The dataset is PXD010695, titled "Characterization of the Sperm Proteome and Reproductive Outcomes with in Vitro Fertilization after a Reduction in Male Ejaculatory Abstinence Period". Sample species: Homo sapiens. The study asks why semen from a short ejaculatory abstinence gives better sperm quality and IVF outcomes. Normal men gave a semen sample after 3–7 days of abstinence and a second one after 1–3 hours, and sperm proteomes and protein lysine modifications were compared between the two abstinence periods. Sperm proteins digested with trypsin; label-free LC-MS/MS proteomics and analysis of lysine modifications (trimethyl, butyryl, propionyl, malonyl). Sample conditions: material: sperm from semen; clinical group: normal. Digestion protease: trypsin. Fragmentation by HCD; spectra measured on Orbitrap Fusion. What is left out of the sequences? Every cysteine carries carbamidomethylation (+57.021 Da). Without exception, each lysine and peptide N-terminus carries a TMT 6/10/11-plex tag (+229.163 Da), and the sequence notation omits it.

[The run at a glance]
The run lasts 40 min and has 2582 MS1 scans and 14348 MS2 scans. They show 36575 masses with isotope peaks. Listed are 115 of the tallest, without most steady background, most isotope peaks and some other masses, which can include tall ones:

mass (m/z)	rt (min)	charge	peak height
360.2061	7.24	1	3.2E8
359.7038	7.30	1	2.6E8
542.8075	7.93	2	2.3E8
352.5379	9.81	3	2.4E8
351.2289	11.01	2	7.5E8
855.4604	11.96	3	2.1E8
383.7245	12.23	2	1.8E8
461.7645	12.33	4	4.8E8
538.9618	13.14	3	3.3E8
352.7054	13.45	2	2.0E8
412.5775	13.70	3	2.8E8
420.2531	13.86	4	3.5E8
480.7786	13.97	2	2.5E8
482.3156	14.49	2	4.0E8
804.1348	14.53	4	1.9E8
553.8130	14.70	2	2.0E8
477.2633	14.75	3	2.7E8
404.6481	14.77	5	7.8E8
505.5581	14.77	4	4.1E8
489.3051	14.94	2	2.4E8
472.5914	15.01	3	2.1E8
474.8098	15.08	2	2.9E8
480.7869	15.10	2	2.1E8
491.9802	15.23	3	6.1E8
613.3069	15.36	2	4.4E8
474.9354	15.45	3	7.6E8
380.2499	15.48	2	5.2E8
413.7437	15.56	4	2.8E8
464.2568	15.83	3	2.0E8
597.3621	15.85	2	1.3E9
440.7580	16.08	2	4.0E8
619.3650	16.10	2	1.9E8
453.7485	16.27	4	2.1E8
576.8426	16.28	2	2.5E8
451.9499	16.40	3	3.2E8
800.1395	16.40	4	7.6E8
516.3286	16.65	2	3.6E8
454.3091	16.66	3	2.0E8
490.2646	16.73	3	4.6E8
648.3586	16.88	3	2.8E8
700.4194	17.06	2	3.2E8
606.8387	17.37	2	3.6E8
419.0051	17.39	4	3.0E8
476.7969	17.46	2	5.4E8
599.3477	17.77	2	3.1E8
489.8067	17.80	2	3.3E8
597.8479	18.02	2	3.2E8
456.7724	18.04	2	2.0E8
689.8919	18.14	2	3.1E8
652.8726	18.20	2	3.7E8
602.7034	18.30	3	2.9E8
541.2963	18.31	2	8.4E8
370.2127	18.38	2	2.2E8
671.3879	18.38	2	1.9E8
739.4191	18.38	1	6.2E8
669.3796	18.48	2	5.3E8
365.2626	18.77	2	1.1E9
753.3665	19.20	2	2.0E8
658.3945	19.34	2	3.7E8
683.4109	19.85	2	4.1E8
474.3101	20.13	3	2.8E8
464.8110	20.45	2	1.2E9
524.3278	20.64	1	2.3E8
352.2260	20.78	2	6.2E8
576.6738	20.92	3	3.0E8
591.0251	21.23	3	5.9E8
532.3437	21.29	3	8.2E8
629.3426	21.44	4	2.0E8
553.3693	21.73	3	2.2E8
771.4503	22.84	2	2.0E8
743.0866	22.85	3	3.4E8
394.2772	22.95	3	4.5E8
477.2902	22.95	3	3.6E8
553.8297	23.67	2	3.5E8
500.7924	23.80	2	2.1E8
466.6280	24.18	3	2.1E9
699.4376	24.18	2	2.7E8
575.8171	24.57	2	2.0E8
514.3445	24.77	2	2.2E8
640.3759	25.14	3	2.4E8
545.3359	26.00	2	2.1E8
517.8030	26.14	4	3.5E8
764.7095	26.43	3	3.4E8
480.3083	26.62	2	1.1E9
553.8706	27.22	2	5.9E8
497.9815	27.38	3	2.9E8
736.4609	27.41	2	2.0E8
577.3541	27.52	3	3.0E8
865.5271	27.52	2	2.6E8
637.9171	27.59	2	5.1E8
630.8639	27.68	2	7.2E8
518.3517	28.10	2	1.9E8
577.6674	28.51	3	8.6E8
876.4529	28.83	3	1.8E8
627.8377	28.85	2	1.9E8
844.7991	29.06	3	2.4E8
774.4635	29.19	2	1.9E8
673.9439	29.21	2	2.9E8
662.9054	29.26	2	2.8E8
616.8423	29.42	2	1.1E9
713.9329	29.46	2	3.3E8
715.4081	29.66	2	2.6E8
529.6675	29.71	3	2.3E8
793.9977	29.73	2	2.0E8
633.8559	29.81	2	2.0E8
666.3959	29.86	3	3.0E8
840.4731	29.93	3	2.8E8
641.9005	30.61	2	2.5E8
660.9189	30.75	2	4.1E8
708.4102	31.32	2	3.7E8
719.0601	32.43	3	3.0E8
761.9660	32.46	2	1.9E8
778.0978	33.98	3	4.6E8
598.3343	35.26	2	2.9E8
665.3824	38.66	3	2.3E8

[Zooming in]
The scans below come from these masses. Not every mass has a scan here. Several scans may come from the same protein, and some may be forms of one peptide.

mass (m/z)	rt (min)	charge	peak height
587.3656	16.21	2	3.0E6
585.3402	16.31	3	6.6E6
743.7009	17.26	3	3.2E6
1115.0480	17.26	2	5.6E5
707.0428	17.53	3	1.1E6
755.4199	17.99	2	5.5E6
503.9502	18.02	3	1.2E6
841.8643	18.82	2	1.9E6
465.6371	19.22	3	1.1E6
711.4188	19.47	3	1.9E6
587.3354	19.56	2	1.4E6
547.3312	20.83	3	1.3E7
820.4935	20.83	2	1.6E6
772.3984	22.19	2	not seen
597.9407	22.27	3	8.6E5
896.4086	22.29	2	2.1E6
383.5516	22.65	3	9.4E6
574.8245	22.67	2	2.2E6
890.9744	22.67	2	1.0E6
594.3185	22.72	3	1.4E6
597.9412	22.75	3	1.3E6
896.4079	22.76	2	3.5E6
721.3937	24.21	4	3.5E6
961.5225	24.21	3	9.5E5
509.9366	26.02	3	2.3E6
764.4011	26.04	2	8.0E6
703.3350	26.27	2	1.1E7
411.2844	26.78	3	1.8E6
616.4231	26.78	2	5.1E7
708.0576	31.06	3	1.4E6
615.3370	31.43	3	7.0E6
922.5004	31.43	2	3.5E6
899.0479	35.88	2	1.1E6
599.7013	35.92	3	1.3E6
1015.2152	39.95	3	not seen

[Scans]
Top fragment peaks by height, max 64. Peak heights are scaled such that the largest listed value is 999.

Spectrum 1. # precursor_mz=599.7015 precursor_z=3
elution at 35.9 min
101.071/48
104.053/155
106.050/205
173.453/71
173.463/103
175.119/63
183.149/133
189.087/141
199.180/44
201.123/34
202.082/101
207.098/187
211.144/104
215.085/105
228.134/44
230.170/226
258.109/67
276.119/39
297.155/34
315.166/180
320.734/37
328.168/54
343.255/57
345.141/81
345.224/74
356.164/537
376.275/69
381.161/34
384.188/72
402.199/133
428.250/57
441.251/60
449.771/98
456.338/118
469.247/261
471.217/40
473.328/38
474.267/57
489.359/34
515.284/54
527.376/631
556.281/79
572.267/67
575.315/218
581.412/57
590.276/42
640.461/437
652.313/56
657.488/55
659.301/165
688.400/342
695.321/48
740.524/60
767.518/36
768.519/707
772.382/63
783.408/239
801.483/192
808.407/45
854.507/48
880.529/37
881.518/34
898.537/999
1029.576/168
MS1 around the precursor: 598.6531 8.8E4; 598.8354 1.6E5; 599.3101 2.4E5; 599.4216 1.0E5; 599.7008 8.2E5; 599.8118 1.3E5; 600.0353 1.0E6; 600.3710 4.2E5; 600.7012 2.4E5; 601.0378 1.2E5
Peaks accounted for: 101.071 [Imm-Q], 104.053 [Imm-M], 175.119 [y1], 183.149 [internal PL-CO], 211.144 [internal PL], 230.170 [tag ion], 343.255 [b1], 345.224 [y3], 449.771 [y8++], 456.338 [b2], 474.267 [y4], 527.376 [b3], 575.315 [y5], 640.461 [b4], 688.400 [y6], 740.524 [a5], 768.519 [b5], 801.483 [y7], 880.529 [y8-H2O], 898.537 [y8], 1029.576 [y9]
Assignment: LIALQMPLLTEGIR [99%]

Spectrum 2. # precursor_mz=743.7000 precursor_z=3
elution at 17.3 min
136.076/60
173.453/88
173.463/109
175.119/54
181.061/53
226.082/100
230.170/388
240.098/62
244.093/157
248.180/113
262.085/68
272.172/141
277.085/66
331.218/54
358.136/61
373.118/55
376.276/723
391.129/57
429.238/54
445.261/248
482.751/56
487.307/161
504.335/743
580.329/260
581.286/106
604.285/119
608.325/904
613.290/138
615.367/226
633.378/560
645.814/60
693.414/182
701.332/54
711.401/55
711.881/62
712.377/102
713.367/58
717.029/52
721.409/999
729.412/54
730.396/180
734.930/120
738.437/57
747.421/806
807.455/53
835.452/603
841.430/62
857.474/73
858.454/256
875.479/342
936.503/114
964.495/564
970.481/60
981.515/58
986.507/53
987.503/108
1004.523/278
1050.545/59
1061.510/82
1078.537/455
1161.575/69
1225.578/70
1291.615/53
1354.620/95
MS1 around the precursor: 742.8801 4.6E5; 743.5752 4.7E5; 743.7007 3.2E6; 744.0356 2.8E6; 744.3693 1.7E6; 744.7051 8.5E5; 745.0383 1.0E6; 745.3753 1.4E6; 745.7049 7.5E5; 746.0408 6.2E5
Peaks accounted for: 136.076 [Imm-Y], 226.082 [internal NE-H2O], 230.170 [tag ion], 244.093 [internal NE], 262.085 [internal NM(ox)], 277.085 [internal M(ox)E], 331.218 [b1], 358.136 [internal NEN], 373.118 [internal ENM(ox)-H2O], 376.276 [y1], 391.129 [internal ENM(ox)], 429.238 [y5-H2O++], 445.261 [b2], 487.307 [y2-NH3], 504.335 [y2], 580.329 [a3], 608.325 [b3], 615.367 [y3-H2O], 633.378 [y3], 693.414 [a4], 721.409 [b4], 729.412 [y4-H2O], 730.396 [y4-NH3], 747.421 [y4], 807.455 [a5], 835.452 [b5], 857.474 [y5-H2O], 858.454 [y5-NH3], 875.479 [y5], 936.503 [a6], 964.495 [b6], 986.507 [y6-H2O], 987.503 [y6-NH3], 1004.523 [y6], 1050.545 [a7], 1061.510 [b7-NH3], 1078.537 [b7], 1161.575 [b8-CH4SO], 1225.578 [b8], 1354.620 [b9]
Assignment: TNYINENM(ox)EQNEQK [99%]

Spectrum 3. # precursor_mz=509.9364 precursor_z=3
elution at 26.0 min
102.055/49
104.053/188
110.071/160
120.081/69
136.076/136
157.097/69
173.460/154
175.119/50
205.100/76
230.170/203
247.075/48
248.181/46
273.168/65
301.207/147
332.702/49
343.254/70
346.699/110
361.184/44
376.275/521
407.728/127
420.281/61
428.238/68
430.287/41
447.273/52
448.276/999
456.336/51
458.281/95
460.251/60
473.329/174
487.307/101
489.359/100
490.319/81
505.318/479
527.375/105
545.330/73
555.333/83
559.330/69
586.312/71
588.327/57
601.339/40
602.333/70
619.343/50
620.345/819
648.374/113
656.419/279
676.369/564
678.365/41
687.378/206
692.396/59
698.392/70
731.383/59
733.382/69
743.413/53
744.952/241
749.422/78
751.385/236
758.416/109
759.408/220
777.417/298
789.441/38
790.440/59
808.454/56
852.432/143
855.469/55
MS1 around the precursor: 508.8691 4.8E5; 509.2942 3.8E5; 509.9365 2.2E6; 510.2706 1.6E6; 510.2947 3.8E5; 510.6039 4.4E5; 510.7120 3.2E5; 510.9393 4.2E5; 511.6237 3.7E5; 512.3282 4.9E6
Peaks accounted for: 102.055 [Imm-E], 104.053 [Imm-M], 120.081 [Imm-F], 230.170 [tag ion], 247.075 [internal MD], 301.207 [b1], 376.275 [y1], 420.281 [a2], 448.276 [b2], 487.307 [y2-H2O], 505.318 [y2], 545.330 [b3], 602.333 [y3-H2O], 620.345 [y3], 648.374 [a4], 676.369 [b4], 733.382 [y4-H2O], 749.422 [a5], 751.385 [y4], 759.408 [b5-H2O], 777.417 [b5], 852.432 [y5]
Assignment: AFPMTMDEK [99%]

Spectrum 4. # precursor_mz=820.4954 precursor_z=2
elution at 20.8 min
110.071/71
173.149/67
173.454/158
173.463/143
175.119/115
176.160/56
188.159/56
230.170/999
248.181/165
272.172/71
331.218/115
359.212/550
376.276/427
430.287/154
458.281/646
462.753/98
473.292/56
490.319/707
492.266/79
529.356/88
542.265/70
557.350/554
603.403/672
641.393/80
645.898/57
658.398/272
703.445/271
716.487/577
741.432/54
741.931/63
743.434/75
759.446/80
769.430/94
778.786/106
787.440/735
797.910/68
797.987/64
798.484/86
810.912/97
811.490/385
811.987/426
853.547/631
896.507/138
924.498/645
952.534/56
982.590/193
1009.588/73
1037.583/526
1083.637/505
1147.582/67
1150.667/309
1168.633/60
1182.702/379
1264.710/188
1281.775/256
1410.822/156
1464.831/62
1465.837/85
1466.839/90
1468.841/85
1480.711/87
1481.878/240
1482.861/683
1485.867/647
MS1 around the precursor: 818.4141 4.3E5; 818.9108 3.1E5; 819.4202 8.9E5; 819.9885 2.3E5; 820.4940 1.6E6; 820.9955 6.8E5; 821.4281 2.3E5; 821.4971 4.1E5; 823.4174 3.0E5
Peaks accounted for: 110.071 [Imm-H], 230.170 [tag ion], 331.218 [a1], 359.212 [b1], 376.276 [y1], 430.287 [a2], 458.281 [b2], 462.753 [b6++], 473.292 [y2-NH3], 490.319 [y2], 529.356 [a3], 557.350 [b3], 603.403 [y3], 641.393 [y9++], 658.398 [b4], 716.487 [y4], 759.446 [a5], 769.430 [b5-H2O], 787.440 [b5], 811.490 [p-H2O++], 811.987 [p-NH3++], 853.547 [y5], 896.507 [a6], 924.498 [b6], 982.590 [y6], 1009.588 [a7], 1037.583 [b7], 1083.637 [y7], 1150.667 [b8], 1182.702 [y8], 1264.710 [b9], 1281.775 [y9]
Assignment: EVVTEHLINK [99%]

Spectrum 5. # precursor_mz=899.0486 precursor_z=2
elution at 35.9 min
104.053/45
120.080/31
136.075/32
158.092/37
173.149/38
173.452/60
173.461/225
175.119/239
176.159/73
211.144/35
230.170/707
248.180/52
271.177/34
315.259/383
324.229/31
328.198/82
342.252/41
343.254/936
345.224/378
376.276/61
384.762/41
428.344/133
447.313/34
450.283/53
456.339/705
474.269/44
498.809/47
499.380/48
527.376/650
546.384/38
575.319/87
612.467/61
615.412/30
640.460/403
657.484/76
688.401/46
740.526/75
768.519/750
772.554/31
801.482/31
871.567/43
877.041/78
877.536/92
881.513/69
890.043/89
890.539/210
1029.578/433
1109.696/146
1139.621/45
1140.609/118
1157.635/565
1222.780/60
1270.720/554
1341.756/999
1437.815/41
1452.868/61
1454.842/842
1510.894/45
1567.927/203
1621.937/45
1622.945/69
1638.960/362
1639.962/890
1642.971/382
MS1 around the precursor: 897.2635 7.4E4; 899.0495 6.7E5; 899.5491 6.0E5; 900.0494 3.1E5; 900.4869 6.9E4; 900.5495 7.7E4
The same neutral mass as scan 1, in a different charge state and at about the same time. Recurring here: that scan's b5, y1, y3, y4, y5, y6, y7 and y9.
Peaks accounted for: 104.053 [Imm-M], 158.092 [y1-NH3], 175.119 [y1], 211.144 [internal PL], 230.170 [tag ion], 271.177 [y2-NH3], 315.259 [a1], 324.229 [internal PLL], 328.198 [y3-NH3], 343.254 [b1], 345.224 [y3], 428.344 [a2], 456.339 [b2], 474.269 [y4], 499.380 [a3], 527.376 [b3], 575.319 [y5], 612.467 [a4], 640.460 [b4], 688.401 [y6], 740.526 [a5], 768.519 [b5], 801.482 [y7], 881.513 [y8-NH3], 890.043 [p-H2O++], 890.539 [p-NH3++], 1029.578 [y9], 1109.696 [b8], 1139.621 [y10-H2O], 1140.609 [y10-NH3], 1157.635 [y10], 1222.780 [b9], 1270.720 [y11], 1341.756 [y12], 1437.815 [y13-NH3], 1452.868 [b11], 1454.842 [y13]
Assignment: LIALQMPLLTEGIR [99%]

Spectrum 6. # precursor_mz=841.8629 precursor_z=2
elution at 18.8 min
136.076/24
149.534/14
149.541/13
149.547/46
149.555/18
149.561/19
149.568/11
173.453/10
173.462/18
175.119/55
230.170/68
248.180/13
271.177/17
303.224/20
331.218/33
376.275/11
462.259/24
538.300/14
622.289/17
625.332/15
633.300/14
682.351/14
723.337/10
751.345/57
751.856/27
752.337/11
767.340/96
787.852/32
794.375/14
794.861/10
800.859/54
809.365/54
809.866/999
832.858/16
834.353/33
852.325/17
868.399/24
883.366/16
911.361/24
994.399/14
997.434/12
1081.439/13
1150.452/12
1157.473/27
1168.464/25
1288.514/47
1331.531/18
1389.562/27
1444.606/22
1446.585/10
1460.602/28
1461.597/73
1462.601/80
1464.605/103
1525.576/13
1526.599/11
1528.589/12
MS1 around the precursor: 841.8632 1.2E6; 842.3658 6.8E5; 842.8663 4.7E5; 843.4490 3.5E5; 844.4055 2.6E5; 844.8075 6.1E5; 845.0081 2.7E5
Peaks accounted for: 136.076 [Imm-Y], 175.119 [y1], 230.170 [tag ion], 271.177 [y2-NH3], 303.224 [a1], 331.218 [b1], 462.259 [b2], 538.300 [y4], 622.289 [b3], 625.332 [y5], 809.866 [p-CH4SO++], 832.858 [p-H2O++], 868.399 [y7-CH4SO], 883.366 [a5], 911.361 [b5], 994.399 [b6-CH4SO], 1081.439 [b7-CH4SO], 1157.473 [y9-CH4SO], 1168.464 [b8-CH4SO], 1288.514 [y10-CH4SO], 1331.531 [b9-CH4SO], 1444.606 [b10-CH4SO]
Assignment: TMCECM(ox)SSYLR [90%]

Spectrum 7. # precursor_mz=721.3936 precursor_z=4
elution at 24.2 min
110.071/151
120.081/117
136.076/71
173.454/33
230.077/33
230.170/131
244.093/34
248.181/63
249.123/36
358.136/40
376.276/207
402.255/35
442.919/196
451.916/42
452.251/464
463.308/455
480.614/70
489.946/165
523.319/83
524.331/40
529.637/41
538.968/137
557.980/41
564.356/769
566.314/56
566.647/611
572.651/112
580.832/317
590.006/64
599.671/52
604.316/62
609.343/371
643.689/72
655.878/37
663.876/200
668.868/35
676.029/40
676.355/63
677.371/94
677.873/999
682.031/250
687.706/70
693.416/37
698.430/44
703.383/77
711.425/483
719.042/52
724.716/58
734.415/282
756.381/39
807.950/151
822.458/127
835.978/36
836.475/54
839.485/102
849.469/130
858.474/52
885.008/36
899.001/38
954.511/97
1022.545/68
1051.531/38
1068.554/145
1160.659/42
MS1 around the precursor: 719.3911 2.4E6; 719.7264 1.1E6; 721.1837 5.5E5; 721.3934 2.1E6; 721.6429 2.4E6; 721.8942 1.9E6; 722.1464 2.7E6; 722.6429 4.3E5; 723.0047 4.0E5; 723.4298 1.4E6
Peaks accounted for: 110.071 [Imm-H], 120.081 [Imm-F], 230.077 [internal ND], 230.170 [tag ion], 244.093 [internal DQ], 249.123 [internal FT], 358.136 [internal NDQ], 376.276 [y1], 402.255 [b3++], 452.251 [b8+++], 463.308 [y2], 489.946 [b9+++], 523.319 [b5++], 538.968 [b10+++], 564.356 [y3], 572.651 [b11+++], 580.832 [b6++], 609.343 [b7++], 643.689 [b13+++], 668.868 [b8-H2O++], 677.873 [b8++], 682.031 [b14+++], 693.416 [y4-H2O], 711.425 [y4], 724.716 [b15+++], 734.415 [b9++], 807.950 [b10++], 822.458 [y5-NH3], 839.485 [y5], 849.469 [b11-H2O++], 858.474 [b11++], 899.001 [b12-H2O++], 954.511 [y6], 1022.545 [b14++], 1051.531 [y7-NH3], 1068.554 [y7], 1160.659 [b6]
Assignment: SKEIEN(deam)GHIFTVNDQFTSK [99%]

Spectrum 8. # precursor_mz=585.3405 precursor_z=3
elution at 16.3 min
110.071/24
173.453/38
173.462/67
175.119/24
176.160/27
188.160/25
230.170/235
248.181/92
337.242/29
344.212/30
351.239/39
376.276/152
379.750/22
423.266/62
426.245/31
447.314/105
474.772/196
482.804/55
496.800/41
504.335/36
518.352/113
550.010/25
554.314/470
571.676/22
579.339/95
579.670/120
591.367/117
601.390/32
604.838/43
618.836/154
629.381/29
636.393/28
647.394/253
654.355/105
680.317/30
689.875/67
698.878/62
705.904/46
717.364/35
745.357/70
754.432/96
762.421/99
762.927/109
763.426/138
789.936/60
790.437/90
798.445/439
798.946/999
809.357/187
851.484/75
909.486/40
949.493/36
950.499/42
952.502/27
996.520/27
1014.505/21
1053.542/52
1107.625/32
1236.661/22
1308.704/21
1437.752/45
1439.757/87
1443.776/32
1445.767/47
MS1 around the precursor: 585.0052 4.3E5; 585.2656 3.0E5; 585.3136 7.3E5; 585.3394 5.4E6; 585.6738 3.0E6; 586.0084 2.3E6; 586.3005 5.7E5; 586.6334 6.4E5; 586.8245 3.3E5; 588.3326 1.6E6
Peaks accounted for: 230.170 [tag ion], 344.212 [b1], 351.239 [b2++], 376.276 [y1], 379.750 [b3++], 423.266 [b4++], 447.314 [y2], 496.800 [b5++], 518.352 [y3], 554.314 [b6++], 579.339 [p-H2O+++], 579.670 [p-NH3+++], 618.836 [b7++], 629.381 [y4-H2O], 647.394 [y4], 654.355 [b8++], 689.875 [b9++], 705.904 [y9++], 762.421 [y5], 909.486 [y6], 996.520 [y7], 1053.542 [y8], 1107.625 [b6], 1236.661 [b7]
Assignment: NKGSFDEAAK [99%]

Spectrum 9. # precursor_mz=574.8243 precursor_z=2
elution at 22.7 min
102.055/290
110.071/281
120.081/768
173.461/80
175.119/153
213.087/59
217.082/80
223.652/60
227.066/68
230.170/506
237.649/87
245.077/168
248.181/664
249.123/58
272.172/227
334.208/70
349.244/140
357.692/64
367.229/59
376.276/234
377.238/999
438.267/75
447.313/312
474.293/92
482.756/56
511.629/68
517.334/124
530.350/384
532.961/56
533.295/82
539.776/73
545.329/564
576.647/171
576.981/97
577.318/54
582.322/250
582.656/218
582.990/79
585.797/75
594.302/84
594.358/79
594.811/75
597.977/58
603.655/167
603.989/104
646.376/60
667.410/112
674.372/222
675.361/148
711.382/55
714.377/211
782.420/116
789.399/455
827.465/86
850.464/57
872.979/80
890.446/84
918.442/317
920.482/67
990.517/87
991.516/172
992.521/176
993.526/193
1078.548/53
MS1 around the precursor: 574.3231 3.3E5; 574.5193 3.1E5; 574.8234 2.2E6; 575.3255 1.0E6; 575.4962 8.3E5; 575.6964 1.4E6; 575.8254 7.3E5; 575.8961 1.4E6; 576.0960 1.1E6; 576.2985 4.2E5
Peaks accounted for: 102.055 [Imm-E], 110.071 [Imm-H], 120.081 [Imm-F], 175.119 [y1], 230.170 [tag ion], 357.692 [b4++], 367.229 [b1], 438.267 [b2], 711.382 [y5], 714.377 [b4], 782.420 [y6], 827.465 [b5]
Assignment: HAFEIFR [95%]

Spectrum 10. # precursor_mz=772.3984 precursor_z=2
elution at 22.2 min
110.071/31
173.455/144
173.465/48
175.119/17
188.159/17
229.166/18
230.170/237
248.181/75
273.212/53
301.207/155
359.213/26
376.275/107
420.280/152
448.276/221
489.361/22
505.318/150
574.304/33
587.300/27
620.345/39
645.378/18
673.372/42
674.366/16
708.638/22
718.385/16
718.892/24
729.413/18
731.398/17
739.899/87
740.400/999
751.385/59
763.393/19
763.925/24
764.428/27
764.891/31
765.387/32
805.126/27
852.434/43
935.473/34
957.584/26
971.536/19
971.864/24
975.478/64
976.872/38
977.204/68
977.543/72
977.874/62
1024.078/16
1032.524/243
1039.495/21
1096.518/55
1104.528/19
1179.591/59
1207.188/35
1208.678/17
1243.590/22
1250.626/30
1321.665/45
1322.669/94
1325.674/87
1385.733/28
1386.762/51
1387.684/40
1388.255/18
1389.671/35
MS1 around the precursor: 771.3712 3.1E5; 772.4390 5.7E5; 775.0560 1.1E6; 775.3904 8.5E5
Compared with scan 3, the neutral mass is about 15.99 Da heavier. Recurring here: that scan's b1, b2, y1, y2, y3, y4 and y5.
Peaks accounted for: 230.170 [tag ion], 273.212 [a1], 301.207 [b1], 376.275 [y1], 420.280 [a2], 448.276 [b2], 505.318 [y2], 620.345 [y3], 729.413 [b5-CH4SO], 740.400 [p-CH4SO++], 751.385 [y4], 763.393 [p-H2O++], 852.434 [y5], 935.473 [y6-CH4SO], 975.478 [b7-CH4SO], 1032.524 [y7-CH4SO], 1096.518 [y7], 1104.528 [b8-CH4SO], 1179.591 [y8-CH4SO], 1243.590 [y8]
Assignment: AFPM(ox)TMDEK [99%]

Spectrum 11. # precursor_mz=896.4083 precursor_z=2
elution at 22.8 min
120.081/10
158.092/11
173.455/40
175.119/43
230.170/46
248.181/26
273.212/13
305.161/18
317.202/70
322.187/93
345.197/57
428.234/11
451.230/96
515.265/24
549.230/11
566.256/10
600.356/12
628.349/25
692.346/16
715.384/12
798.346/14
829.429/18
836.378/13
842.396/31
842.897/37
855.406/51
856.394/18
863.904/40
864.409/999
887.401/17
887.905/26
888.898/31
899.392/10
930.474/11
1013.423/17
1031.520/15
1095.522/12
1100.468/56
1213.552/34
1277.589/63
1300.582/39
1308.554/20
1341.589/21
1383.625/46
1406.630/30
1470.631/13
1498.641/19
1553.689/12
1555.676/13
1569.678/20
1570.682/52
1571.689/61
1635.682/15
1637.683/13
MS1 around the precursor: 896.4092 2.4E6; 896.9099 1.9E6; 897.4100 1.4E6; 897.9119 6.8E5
Peaks accounted for: 120.081 [Imm-F], 158.092 [y1-NH3], 175.119 [y1], 230.170 [tag ion], 305.161 [y2-NH3], 317.202 [a1], 322.187 [y2], 345.197 [b1], 428.234 [b2-CH4SO], 451.230 [y3], 515.265 [b3-CH4SO], 549.230 [y4-NH3], 566.256 [y4], 628.349 [b4-CH4SO], 692.346 [b4], 715.384 [b5-CH4SO], 798.346 [y6], 829.429 [b6-CH4SO], 864.409 [p-CH4SO++], 887.401 [p-H2O++], 887.905 [p-H2O++ iso1], 899.392 [y7], 930.474 [b7-CH4SO], 1031.520 [b8-CH4SO], 1095.522 [b8], 1100.468 [y9], 1213.552 [y10], 1277.589 [b10-CH4SO], 1300.582 [y11], 1341.589 [b10], 1383.625 [y12-CH4SO], 1406.630 [b11-CH4SO], 1470.631 [b11], 1553.689 [b12-CH4SO]
Assignment: DM(ox)SISNTTMDEFR [99%]

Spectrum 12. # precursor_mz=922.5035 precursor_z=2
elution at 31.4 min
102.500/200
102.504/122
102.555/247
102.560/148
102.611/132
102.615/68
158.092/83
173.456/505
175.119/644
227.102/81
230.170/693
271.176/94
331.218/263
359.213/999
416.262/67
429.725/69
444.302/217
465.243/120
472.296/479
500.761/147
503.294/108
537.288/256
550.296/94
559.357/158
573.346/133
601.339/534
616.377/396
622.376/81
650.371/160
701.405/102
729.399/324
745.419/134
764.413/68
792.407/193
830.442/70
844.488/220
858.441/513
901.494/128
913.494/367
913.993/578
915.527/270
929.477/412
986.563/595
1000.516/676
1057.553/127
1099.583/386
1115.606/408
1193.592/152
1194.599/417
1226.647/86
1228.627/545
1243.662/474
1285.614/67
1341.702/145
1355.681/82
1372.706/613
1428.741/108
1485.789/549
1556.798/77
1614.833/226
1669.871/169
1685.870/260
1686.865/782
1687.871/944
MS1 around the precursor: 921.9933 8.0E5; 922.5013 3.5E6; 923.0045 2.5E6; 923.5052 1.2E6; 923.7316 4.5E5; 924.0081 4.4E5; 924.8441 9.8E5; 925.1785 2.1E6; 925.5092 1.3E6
Peaks accounted for: 158.092 [y1-NH3], 175.119 [y1], 230.170 [tag ion], 271.176 [y2-NH3], 331.218 [a1], 359.213 [b1], 416.262 [y3], 444.302 [a2], 472.296 [b2], 503.294 [y4], 573.346 [a3], 601.339 [b3], 616.377 [y5], 701.405 [a4], 729.399 [b4], 745.419 [y6], 830.442 [a5], 844.488 [y7], 858.441 [b5], 913.494 [p-H2O++], 913.993 [p-NH3++], 915.527 [y8], 929.477 [b6], 986.563 [y9], 1000.516 [b7], 1099.583 [b8], 1115.606 [y10], 1226.647 [y11-NH3], 1228.627 [b9], 1243.662 [y11], 1341.702 [b10], 1355.681 [y12-NH3], 1372.706 [y12], 1428.741 [b11], 1485.789 [y13], 1556.798 [b12], 1669.871 [b13]
Assignment: EIEQEAAVELSQLR [99%]
Likely also present: GYSIPFMGSDVSVVR, 2+, precursor 921.98. Ions: 537.288 [b3], 559.357 [y5], 650.371 [b4], 1193.592 [y11]

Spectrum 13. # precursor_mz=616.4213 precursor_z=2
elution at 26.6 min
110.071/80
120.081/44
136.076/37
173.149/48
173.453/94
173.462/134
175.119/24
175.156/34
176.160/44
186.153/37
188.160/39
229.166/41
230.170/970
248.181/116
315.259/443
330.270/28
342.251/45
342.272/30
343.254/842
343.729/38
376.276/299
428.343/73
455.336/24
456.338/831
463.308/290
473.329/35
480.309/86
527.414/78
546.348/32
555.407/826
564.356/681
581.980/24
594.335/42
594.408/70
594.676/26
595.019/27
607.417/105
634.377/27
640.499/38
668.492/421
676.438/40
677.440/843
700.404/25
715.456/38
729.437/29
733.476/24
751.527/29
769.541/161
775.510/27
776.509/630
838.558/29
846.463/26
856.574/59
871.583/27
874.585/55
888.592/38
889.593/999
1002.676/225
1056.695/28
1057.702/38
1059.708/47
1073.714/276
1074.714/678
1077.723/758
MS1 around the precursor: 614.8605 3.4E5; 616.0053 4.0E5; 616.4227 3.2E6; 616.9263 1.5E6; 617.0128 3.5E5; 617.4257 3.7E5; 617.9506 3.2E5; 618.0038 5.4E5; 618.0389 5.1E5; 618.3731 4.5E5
Peaks accounted for: 230.170 [tag ion], 315.259 [a1], 343.254 [b1], 376.276 [y1], 428.343 [a2], 456.338 [b2], 463.308 [y2], 527.414 [a3], 546.348 [y3-H2O], 555.407 [b3], 564.356 [y3], 607.417 [p-H2O++], 640.499 [a4], 668.492 [b4], 677.440 [y4], 751.527 [b5-H2O], 769.541 [b5], 776.509 [y5], 838.558 [b6-H2O], 856.574 [b6], 871.583 [y6-H2O], 889.593 [y6]
Assignment: ILVITSK [99%]

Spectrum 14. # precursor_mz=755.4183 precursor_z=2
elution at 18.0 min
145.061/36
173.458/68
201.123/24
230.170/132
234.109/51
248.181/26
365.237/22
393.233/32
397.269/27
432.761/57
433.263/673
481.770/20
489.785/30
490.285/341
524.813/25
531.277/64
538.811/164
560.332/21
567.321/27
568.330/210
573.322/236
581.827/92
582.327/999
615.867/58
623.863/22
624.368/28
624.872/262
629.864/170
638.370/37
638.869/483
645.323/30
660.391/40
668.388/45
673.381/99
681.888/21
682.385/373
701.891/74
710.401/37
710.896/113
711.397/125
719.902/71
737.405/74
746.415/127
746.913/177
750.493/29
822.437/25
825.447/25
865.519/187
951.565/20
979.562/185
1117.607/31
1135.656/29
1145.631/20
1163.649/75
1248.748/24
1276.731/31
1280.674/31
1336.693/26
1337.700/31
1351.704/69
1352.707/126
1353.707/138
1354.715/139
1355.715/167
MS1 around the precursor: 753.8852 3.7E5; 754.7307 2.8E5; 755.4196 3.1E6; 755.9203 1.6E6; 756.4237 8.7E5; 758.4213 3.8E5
Peaks accounted for: 145.061 [internal SG], 201.123 [internal SI], 230.170 [tag ion], 234.109 [y3], 365.237 [a1], 393.233 [b1], 531.277 [y6], 538.811 [b5++], 573.322 [b6-H2O++], 582.327 [b6++], 629.864 [b7-H2O++], 638.869 [b7++], 645.323 [y7], 673.381 [b8-H2O++], 682.385 [b8++], 701.891 [b9-H2O++], 710.896 [b9++], 711.397 [b9++ iso1], 746.415 [p-H2O++], 746.913 [p-NH3++], 750.493 [b2], 865.519 [b3], 951.565 [a4], 979.562 [b4], 1117.607 [y9], 1135.656 [a6], 1145.631 [b6-H2O], 1163.649 [b6], 1276.731 [b7]
Assignment: YKDNPSISGA [99%]

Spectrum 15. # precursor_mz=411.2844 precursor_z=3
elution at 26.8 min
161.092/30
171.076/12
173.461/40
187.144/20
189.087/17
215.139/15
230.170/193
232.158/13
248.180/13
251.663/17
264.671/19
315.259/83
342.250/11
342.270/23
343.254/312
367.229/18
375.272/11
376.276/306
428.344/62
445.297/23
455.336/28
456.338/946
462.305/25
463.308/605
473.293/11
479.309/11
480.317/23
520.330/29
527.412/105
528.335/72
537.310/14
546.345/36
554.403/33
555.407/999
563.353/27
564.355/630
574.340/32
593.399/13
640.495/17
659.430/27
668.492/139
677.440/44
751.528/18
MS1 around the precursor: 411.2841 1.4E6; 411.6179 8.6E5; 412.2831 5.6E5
The same neutral mass as scan 13, in a different charge state and at about the same time. Shared peaks include scan 13's b1, b2, b3, b4, y1, y2, y3 and y4.
Peaks accounted for: 161.092 [internal TS-CO], 171.076 [internal TS-H2O], 187.144 [internal IT-CO], 189.087 [internal TS], 215.139 [internal IT], 230.170 [tag ion], 232.158 [y2++], 315.259 [a1], 343.254 [b1], 376.276 [y1], 428.344 [a2], 445.297 [y6++], 456.338 [b2], 463.308 [y2], 527.412 [a3], 546.345 [y3-H2O], 555.407 [b3], 564.355 [y3], 640.495 [a4], 659.430 [y4-H2O], 668.492 [b4], 677.440 [y4], 751.528 [b5-H2O]
Assignment: ILVITSK [99%]

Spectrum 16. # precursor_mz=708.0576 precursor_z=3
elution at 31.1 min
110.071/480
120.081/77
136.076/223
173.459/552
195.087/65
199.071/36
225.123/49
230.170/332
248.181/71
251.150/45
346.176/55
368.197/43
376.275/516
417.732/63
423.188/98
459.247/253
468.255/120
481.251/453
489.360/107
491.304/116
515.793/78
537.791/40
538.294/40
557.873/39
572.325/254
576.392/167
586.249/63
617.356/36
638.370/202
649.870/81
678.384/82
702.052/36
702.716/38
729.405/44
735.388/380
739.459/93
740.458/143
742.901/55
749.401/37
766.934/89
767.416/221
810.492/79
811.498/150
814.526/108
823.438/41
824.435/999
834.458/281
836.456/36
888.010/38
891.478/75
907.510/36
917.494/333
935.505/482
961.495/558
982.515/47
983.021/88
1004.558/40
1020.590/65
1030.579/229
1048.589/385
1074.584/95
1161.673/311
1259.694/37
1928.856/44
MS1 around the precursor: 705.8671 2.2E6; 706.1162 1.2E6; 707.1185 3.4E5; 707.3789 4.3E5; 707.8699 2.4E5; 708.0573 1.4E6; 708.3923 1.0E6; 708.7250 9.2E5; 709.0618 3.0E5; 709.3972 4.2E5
Peaks accounted for: 110.071 [Imm-H], 120.081 [Imm-F], 136.076 [Imm-Y], 195.087 [internal HG], 230.170 [tag ion], 251.150 [internal IH], 376.275 [y1], 481.251 [y6++], 491.304 [y2], 537.791 [y7++], 538.294 [y7++ iso1], 572.325 [b3], 638.370 [y3], 649.870 [b9++], 678.384 [b10++], 702.052 [p-H2O+++], 735.388 [b4], 742.901 [b11++], 749.401 [y4-H2O], 767.416 [y4], 824.435 [y5], 834.458 [b5], 907.510 [a6], 917.494 [b6-H2O], 935.505 [b6], 961.495 [y6], 1020.590 [a7], 1030.579 [b7-H2O], 1048.589 [b7], 1074.584 [y7], 1161.673 [b8]
Assignment: NDIYVTLIHGEFDK [99%]

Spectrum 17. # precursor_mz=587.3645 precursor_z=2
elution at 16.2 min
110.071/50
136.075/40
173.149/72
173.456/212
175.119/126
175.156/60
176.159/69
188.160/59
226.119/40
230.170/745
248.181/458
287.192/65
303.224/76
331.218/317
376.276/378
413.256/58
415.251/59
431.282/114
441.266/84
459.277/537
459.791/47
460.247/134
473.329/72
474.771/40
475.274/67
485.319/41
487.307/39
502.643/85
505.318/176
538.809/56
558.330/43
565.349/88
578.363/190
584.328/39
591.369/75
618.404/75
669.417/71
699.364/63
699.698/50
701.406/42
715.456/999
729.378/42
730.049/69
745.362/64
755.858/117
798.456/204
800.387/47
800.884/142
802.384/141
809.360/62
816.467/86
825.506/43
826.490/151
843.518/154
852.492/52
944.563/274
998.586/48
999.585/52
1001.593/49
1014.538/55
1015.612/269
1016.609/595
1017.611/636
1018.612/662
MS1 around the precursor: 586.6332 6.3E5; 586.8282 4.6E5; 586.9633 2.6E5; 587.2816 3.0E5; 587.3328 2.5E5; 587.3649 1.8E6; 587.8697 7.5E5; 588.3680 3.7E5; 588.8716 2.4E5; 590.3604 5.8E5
Peaks accounted for: none made
Assignment: no confident match

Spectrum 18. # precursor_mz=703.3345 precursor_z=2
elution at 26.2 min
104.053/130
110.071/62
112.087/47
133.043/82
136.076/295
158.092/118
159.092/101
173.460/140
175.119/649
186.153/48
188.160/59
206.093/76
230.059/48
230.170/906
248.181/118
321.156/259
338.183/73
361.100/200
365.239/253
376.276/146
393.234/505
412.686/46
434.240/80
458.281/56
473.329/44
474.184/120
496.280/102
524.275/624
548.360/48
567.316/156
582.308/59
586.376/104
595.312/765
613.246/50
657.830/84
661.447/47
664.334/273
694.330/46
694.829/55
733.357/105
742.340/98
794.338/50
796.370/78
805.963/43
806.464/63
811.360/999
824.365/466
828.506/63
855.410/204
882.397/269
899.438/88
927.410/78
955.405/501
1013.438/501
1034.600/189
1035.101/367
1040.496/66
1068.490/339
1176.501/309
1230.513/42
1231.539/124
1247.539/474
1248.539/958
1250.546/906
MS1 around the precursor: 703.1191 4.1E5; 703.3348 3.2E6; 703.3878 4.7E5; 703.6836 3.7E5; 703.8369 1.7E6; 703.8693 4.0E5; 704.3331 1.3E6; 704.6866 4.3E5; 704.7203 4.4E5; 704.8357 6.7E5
Peaks accounted for: 104.053 [Imm-M], 112.087 [Imm-R-NH3], 136.076 [Imm-Y], 158.092 [y1-NH3], 175.119 [y1], 230.170 [tag ion], 321.156 [y2-NH3], 338.183 [y2], 496.280 [a2], 524.275 [b2], 567.316 [a3], 595.312 [b3], 694.330 [p-H2O++], 694.829 [p-NH3++], 794.338 [y7-NH3], 811.360 [y7], 882.397 [y8], 1040.496 [a8], 1068.490 [b8]
Assignment: FM(ox)AEAADSYR [90%]

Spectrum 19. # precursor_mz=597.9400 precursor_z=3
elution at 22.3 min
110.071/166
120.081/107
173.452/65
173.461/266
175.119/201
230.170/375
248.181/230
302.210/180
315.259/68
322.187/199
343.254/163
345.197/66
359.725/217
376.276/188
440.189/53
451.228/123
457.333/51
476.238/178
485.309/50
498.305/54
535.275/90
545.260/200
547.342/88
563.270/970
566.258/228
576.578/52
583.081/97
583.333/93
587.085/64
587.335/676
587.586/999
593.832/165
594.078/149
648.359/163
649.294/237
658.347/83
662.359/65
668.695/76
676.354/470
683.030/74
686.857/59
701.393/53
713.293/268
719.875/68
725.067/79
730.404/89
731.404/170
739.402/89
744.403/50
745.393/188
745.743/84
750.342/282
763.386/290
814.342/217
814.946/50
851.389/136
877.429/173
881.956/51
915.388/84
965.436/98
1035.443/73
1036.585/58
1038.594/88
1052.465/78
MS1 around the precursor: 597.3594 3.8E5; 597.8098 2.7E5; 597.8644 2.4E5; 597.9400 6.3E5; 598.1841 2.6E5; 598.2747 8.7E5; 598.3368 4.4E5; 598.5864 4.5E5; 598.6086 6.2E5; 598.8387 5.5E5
The same neutral mass as scan 11, at another charge and at about the same time. A modification may sit on another residue here, which would move the fragments between the two sites. Shared peaks include that scan's b1, y1, y2, y3 and y4.
Peaks accounted for: 120.081 [Imm-F], 175.119 [y1], 230.170 [tag ion], 322.187 [y2], 345.197 [b1], 451.228 [y3], 476.238 [b2], 535.275 [a3], 545.260 [b3-H2O], 563.270 [b3], 566.258 [y4], 648.359 [a4], 649.294 [y5-CH4SO], 658.347 [b4-H2O], 676.354 [b4], 713.293 [y5], 750.342 [y6-CH4SO], 763.386 [b5], 814.342 [y6], 851.389 [y7-CH4SO], 877.429 [b6], 915.388 [y7], 965.436 [y8-CH4SO], 1052.465 [y9-CH4SO]
Assignment: DMSISNTTM(ox)DEFR [99%]

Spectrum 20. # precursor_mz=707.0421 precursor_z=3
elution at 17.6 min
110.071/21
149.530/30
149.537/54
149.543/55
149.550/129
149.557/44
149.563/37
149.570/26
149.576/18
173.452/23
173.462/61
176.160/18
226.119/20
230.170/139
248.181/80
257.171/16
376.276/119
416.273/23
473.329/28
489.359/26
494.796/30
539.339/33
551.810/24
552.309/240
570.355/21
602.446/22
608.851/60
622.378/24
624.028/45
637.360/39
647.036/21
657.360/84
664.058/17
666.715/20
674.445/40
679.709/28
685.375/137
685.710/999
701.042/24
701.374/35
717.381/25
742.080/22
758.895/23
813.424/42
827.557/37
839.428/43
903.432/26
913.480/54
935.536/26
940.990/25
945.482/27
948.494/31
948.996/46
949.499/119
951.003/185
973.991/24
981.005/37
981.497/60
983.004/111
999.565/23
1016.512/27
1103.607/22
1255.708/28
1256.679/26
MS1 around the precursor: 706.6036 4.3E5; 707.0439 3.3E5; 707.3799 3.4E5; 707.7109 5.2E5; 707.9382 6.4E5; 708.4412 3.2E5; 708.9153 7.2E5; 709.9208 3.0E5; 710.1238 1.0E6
Peaks accounted for: 230.170 [tag ion], 376.276 [y1], 494.796 [b5++], 539.339 [y2], 552.309 [b6++], 608.851 [b7++], 622.378 [y3-CH4SO], 637.360 [b8++], 685.710 [p-CH4SO+++], 701.042 [p-H2O+++], 701.374 [p-NH3+++], 717.381 [b9++], 839.428 [y5-CH4SO], 903.432 [y5], 1016.512 [y6], 1103.607 [b6], 1255.708 [b8-H2O], 1256.679 [b8-NH3]
Assignment: NGKTEDLGCM(ox)YK [99%]

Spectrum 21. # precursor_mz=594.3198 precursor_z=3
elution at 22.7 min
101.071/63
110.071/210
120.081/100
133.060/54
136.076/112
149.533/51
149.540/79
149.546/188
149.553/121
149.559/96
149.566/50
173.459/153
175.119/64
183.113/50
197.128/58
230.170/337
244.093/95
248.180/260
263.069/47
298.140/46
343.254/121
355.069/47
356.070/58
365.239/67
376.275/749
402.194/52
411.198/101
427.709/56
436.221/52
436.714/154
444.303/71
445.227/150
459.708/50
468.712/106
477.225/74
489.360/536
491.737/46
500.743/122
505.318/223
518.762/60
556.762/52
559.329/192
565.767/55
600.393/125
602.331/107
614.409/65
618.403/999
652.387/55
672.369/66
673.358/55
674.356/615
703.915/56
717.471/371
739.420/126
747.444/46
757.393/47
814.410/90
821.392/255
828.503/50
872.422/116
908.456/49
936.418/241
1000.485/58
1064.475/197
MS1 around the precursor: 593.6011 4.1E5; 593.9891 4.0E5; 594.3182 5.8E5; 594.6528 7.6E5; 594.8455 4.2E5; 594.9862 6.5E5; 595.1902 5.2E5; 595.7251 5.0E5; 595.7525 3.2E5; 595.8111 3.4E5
Peaks accounted for: 101.071 [Imm-Q], 230.170 [tag ion], 244.093 [internal DQ], 263.069 [internal DM(ox)], 343.254 [b1], 376.275 [y1], 444.303 [b2], 489.360 [y2], 559.329 [b3], 600.393 [y3-H2O], 618.403 [y3], 674.356 [b4], 717.471 [y4], 757.393 [b5-CH4SO], 821.392 [b5], 828.503 [y5-NH3], 872.422 [b6-CH4SO], 936.418 [b6], 1000.485 [b7-CH4SO], 1064.475 [b7]
Assignment: ITDDM(ox)DQVELK [99%]

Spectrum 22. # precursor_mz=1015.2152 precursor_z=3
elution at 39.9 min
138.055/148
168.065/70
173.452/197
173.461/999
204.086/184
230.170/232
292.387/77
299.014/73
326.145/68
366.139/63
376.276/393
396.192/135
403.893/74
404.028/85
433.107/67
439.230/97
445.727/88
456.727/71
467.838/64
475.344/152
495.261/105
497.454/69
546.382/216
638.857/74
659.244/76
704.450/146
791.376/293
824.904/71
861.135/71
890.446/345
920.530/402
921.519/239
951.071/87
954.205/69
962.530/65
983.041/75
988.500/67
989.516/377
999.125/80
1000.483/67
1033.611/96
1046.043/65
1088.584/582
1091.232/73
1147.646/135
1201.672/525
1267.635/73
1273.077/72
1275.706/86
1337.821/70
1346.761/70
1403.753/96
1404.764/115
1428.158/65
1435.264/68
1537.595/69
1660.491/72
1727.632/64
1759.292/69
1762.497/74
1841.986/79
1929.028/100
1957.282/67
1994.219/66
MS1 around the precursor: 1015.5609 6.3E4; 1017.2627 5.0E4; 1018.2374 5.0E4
Peaks accounted for: none made
Assignment: none found

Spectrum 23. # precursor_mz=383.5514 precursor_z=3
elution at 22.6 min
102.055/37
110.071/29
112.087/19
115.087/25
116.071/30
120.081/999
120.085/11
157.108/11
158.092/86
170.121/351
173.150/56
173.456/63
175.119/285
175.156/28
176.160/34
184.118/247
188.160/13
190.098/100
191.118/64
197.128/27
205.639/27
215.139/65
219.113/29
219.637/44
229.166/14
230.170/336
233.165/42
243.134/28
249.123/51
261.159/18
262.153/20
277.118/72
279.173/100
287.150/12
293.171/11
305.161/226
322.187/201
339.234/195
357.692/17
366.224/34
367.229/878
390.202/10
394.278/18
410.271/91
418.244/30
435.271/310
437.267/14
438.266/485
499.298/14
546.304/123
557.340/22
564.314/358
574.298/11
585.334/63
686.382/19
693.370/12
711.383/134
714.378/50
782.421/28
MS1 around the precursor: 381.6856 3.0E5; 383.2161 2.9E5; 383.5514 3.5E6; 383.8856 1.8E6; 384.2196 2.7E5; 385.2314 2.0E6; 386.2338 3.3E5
Same neutral mass as scan 9, at another charge and at about the same time. Shared peaks include scan 9's b1, b2, b4, b4++, y1, y5 and y6.
Peaks accounted for: 102.055 [Imm-E], 110.071 [Imm-H], 112.087 [Imm-R-NH3], 120.081 [Imm-F], 157.108 [y1-H2O], 158.092 [y1-NH3], 175.119 [y1], 184.118 [b1++], 191.118 [internal AF-CO], 215.139 [internal EI-CO], 219.113 [internal AF], 219.637 [b2++], 230.170 [tag ion], 233.165 [internal IF-CO], 243.134 [internal EI], 249.123 [internal FE-CO], 261.159 [internal IF], 277.118 [internal FE], 293.171 [b3++], 305.161 [y2-NH3], 322.187 [y2], 339.234 [a1], 357.692 [b4++], 367.229 [b1], 390.202 [internal FEI], 410.271 [a2], 418.244 [y3-NH3], 435.271 [y3], 438.266 [b2], 546.304 [y4-H2O], 557.340 [a3], 564.314 [y4], 585.334 [b3], 686.382 [a4], 693.370 [y5-H2O], 711.383 [y5], 714.378 [b4], 782.421 [y6]
Assignment: HAFEIFR [99%]

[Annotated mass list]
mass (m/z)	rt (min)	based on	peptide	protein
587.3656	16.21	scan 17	not assigned	-
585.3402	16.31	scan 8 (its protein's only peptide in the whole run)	NKGSFDEAAK	SKIC3 (rests on one peptide)
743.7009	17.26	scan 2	TNYINENM(ox)EQNEQK	LRRC37B
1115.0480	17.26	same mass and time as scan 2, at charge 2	TNYINENM(ox)EQNEQK	LRRC37B
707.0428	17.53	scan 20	NGKTEDLGCM(ox)YK	CUL3
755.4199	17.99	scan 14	YKDNPSISGA	LRRC37B
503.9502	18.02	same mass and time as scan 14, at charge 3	YKDNPSISGA	LRRC37B
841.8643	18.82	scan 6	TMCECM(ox)SSYLR	CUL3
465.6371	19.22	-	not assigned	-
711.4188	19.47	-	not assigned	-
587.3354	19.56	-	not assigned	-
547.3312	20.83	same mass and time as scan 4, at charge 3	EVVTEHLINK	CUL3
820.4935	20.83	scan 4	EVVTEHLINK	CUL3
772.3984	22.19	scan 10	AFPM(ox)TMDEK	CUL3
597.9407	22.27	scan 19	DMSISNTTM(ox)DEFR	CUL3
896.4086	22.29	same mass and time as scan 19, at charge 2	DMSISNTTM(ox)DEFR	CUL3
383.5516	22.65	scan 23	HAFEIFR	CUL3
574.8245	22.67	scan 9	HAFEIFR	CUL3
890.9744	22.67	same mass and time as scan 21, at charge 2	ITDDM(ox)DQVELK	DNAJA4
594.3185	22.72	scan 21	ITDDM(ox)DQVELK	DNAJA4
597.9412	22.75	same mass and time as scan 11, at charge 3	DM(ox)SISNTTMDEFR	CUL3
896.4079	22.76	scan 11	DM(ox)SISNTTMDEFR	CUL3
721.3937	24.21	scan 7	SKEIEN(deam)GHIFTVNDQFTSK	CUL3
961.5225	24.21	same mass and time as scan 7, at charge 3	SKEIEN(deam)GHIFTVNDQFTSK	CUL3
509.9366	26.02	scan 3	AFPMTMDEK	CUL3
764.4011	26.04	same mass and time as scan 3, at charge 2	AFPMTMDEK	CUL3
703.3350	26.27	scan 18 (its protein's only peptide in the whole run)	FM(ox)AEAADSYR	BCAR3 (rests on one peptide)
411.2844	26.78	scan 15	ILVITSK	DNAJA4
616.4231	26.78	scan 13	ILVITSK	DNAJA4
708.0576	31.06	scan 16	NDIYVTLIHGEFDK	DOCK5
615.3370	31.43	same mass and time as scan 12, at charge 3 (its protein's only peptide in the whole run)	EIEQEAAVELSQLR	UQCRFS1 (rests on one peptide)
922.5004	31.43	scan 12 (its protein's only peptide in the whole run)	EIEQEAAVELSQLR	UQCRFS1 (rests on one peptide)
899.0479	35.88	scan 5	LIALQMPLLTEGIR	DOCK5
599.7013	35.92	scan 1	LIALQMPLLTEGIR	DOCK5
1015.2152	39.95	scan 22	not assigned	-

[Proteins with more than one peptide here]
- Scans 1, 5 and 16: 2 peptides of Dedicator of cytokinesis protein 5 (DOCK5, Q9H7D0). These scans cover residues 444-457 and 1592-1605 of its 1870 residues.
- Scans 2 and 14: 2 peptides of Leucine-rich repeat-containing protein 37B (LRRC37B, Q96QE4). These scans cover residues 873-886 and 938-947 of its 947 residues.
- Scans 3, 4, 6, 7, 9, 10, 11, 19, 20 and 23: 7 peptides of Cullin-3 (CUL3, Q13618). These scans cover residues 20-28, 79-88, 290-301, 312-322, 476-488, 530-536 and 650-668 of its 768 residues.
- Scans 13, 15 and 21: 2 peptides of DnaJ homolog subfamily A member 4 (DNAJA4, Q8WW22). These scans cover residues 285-291 and 355-365 of its 397 residues.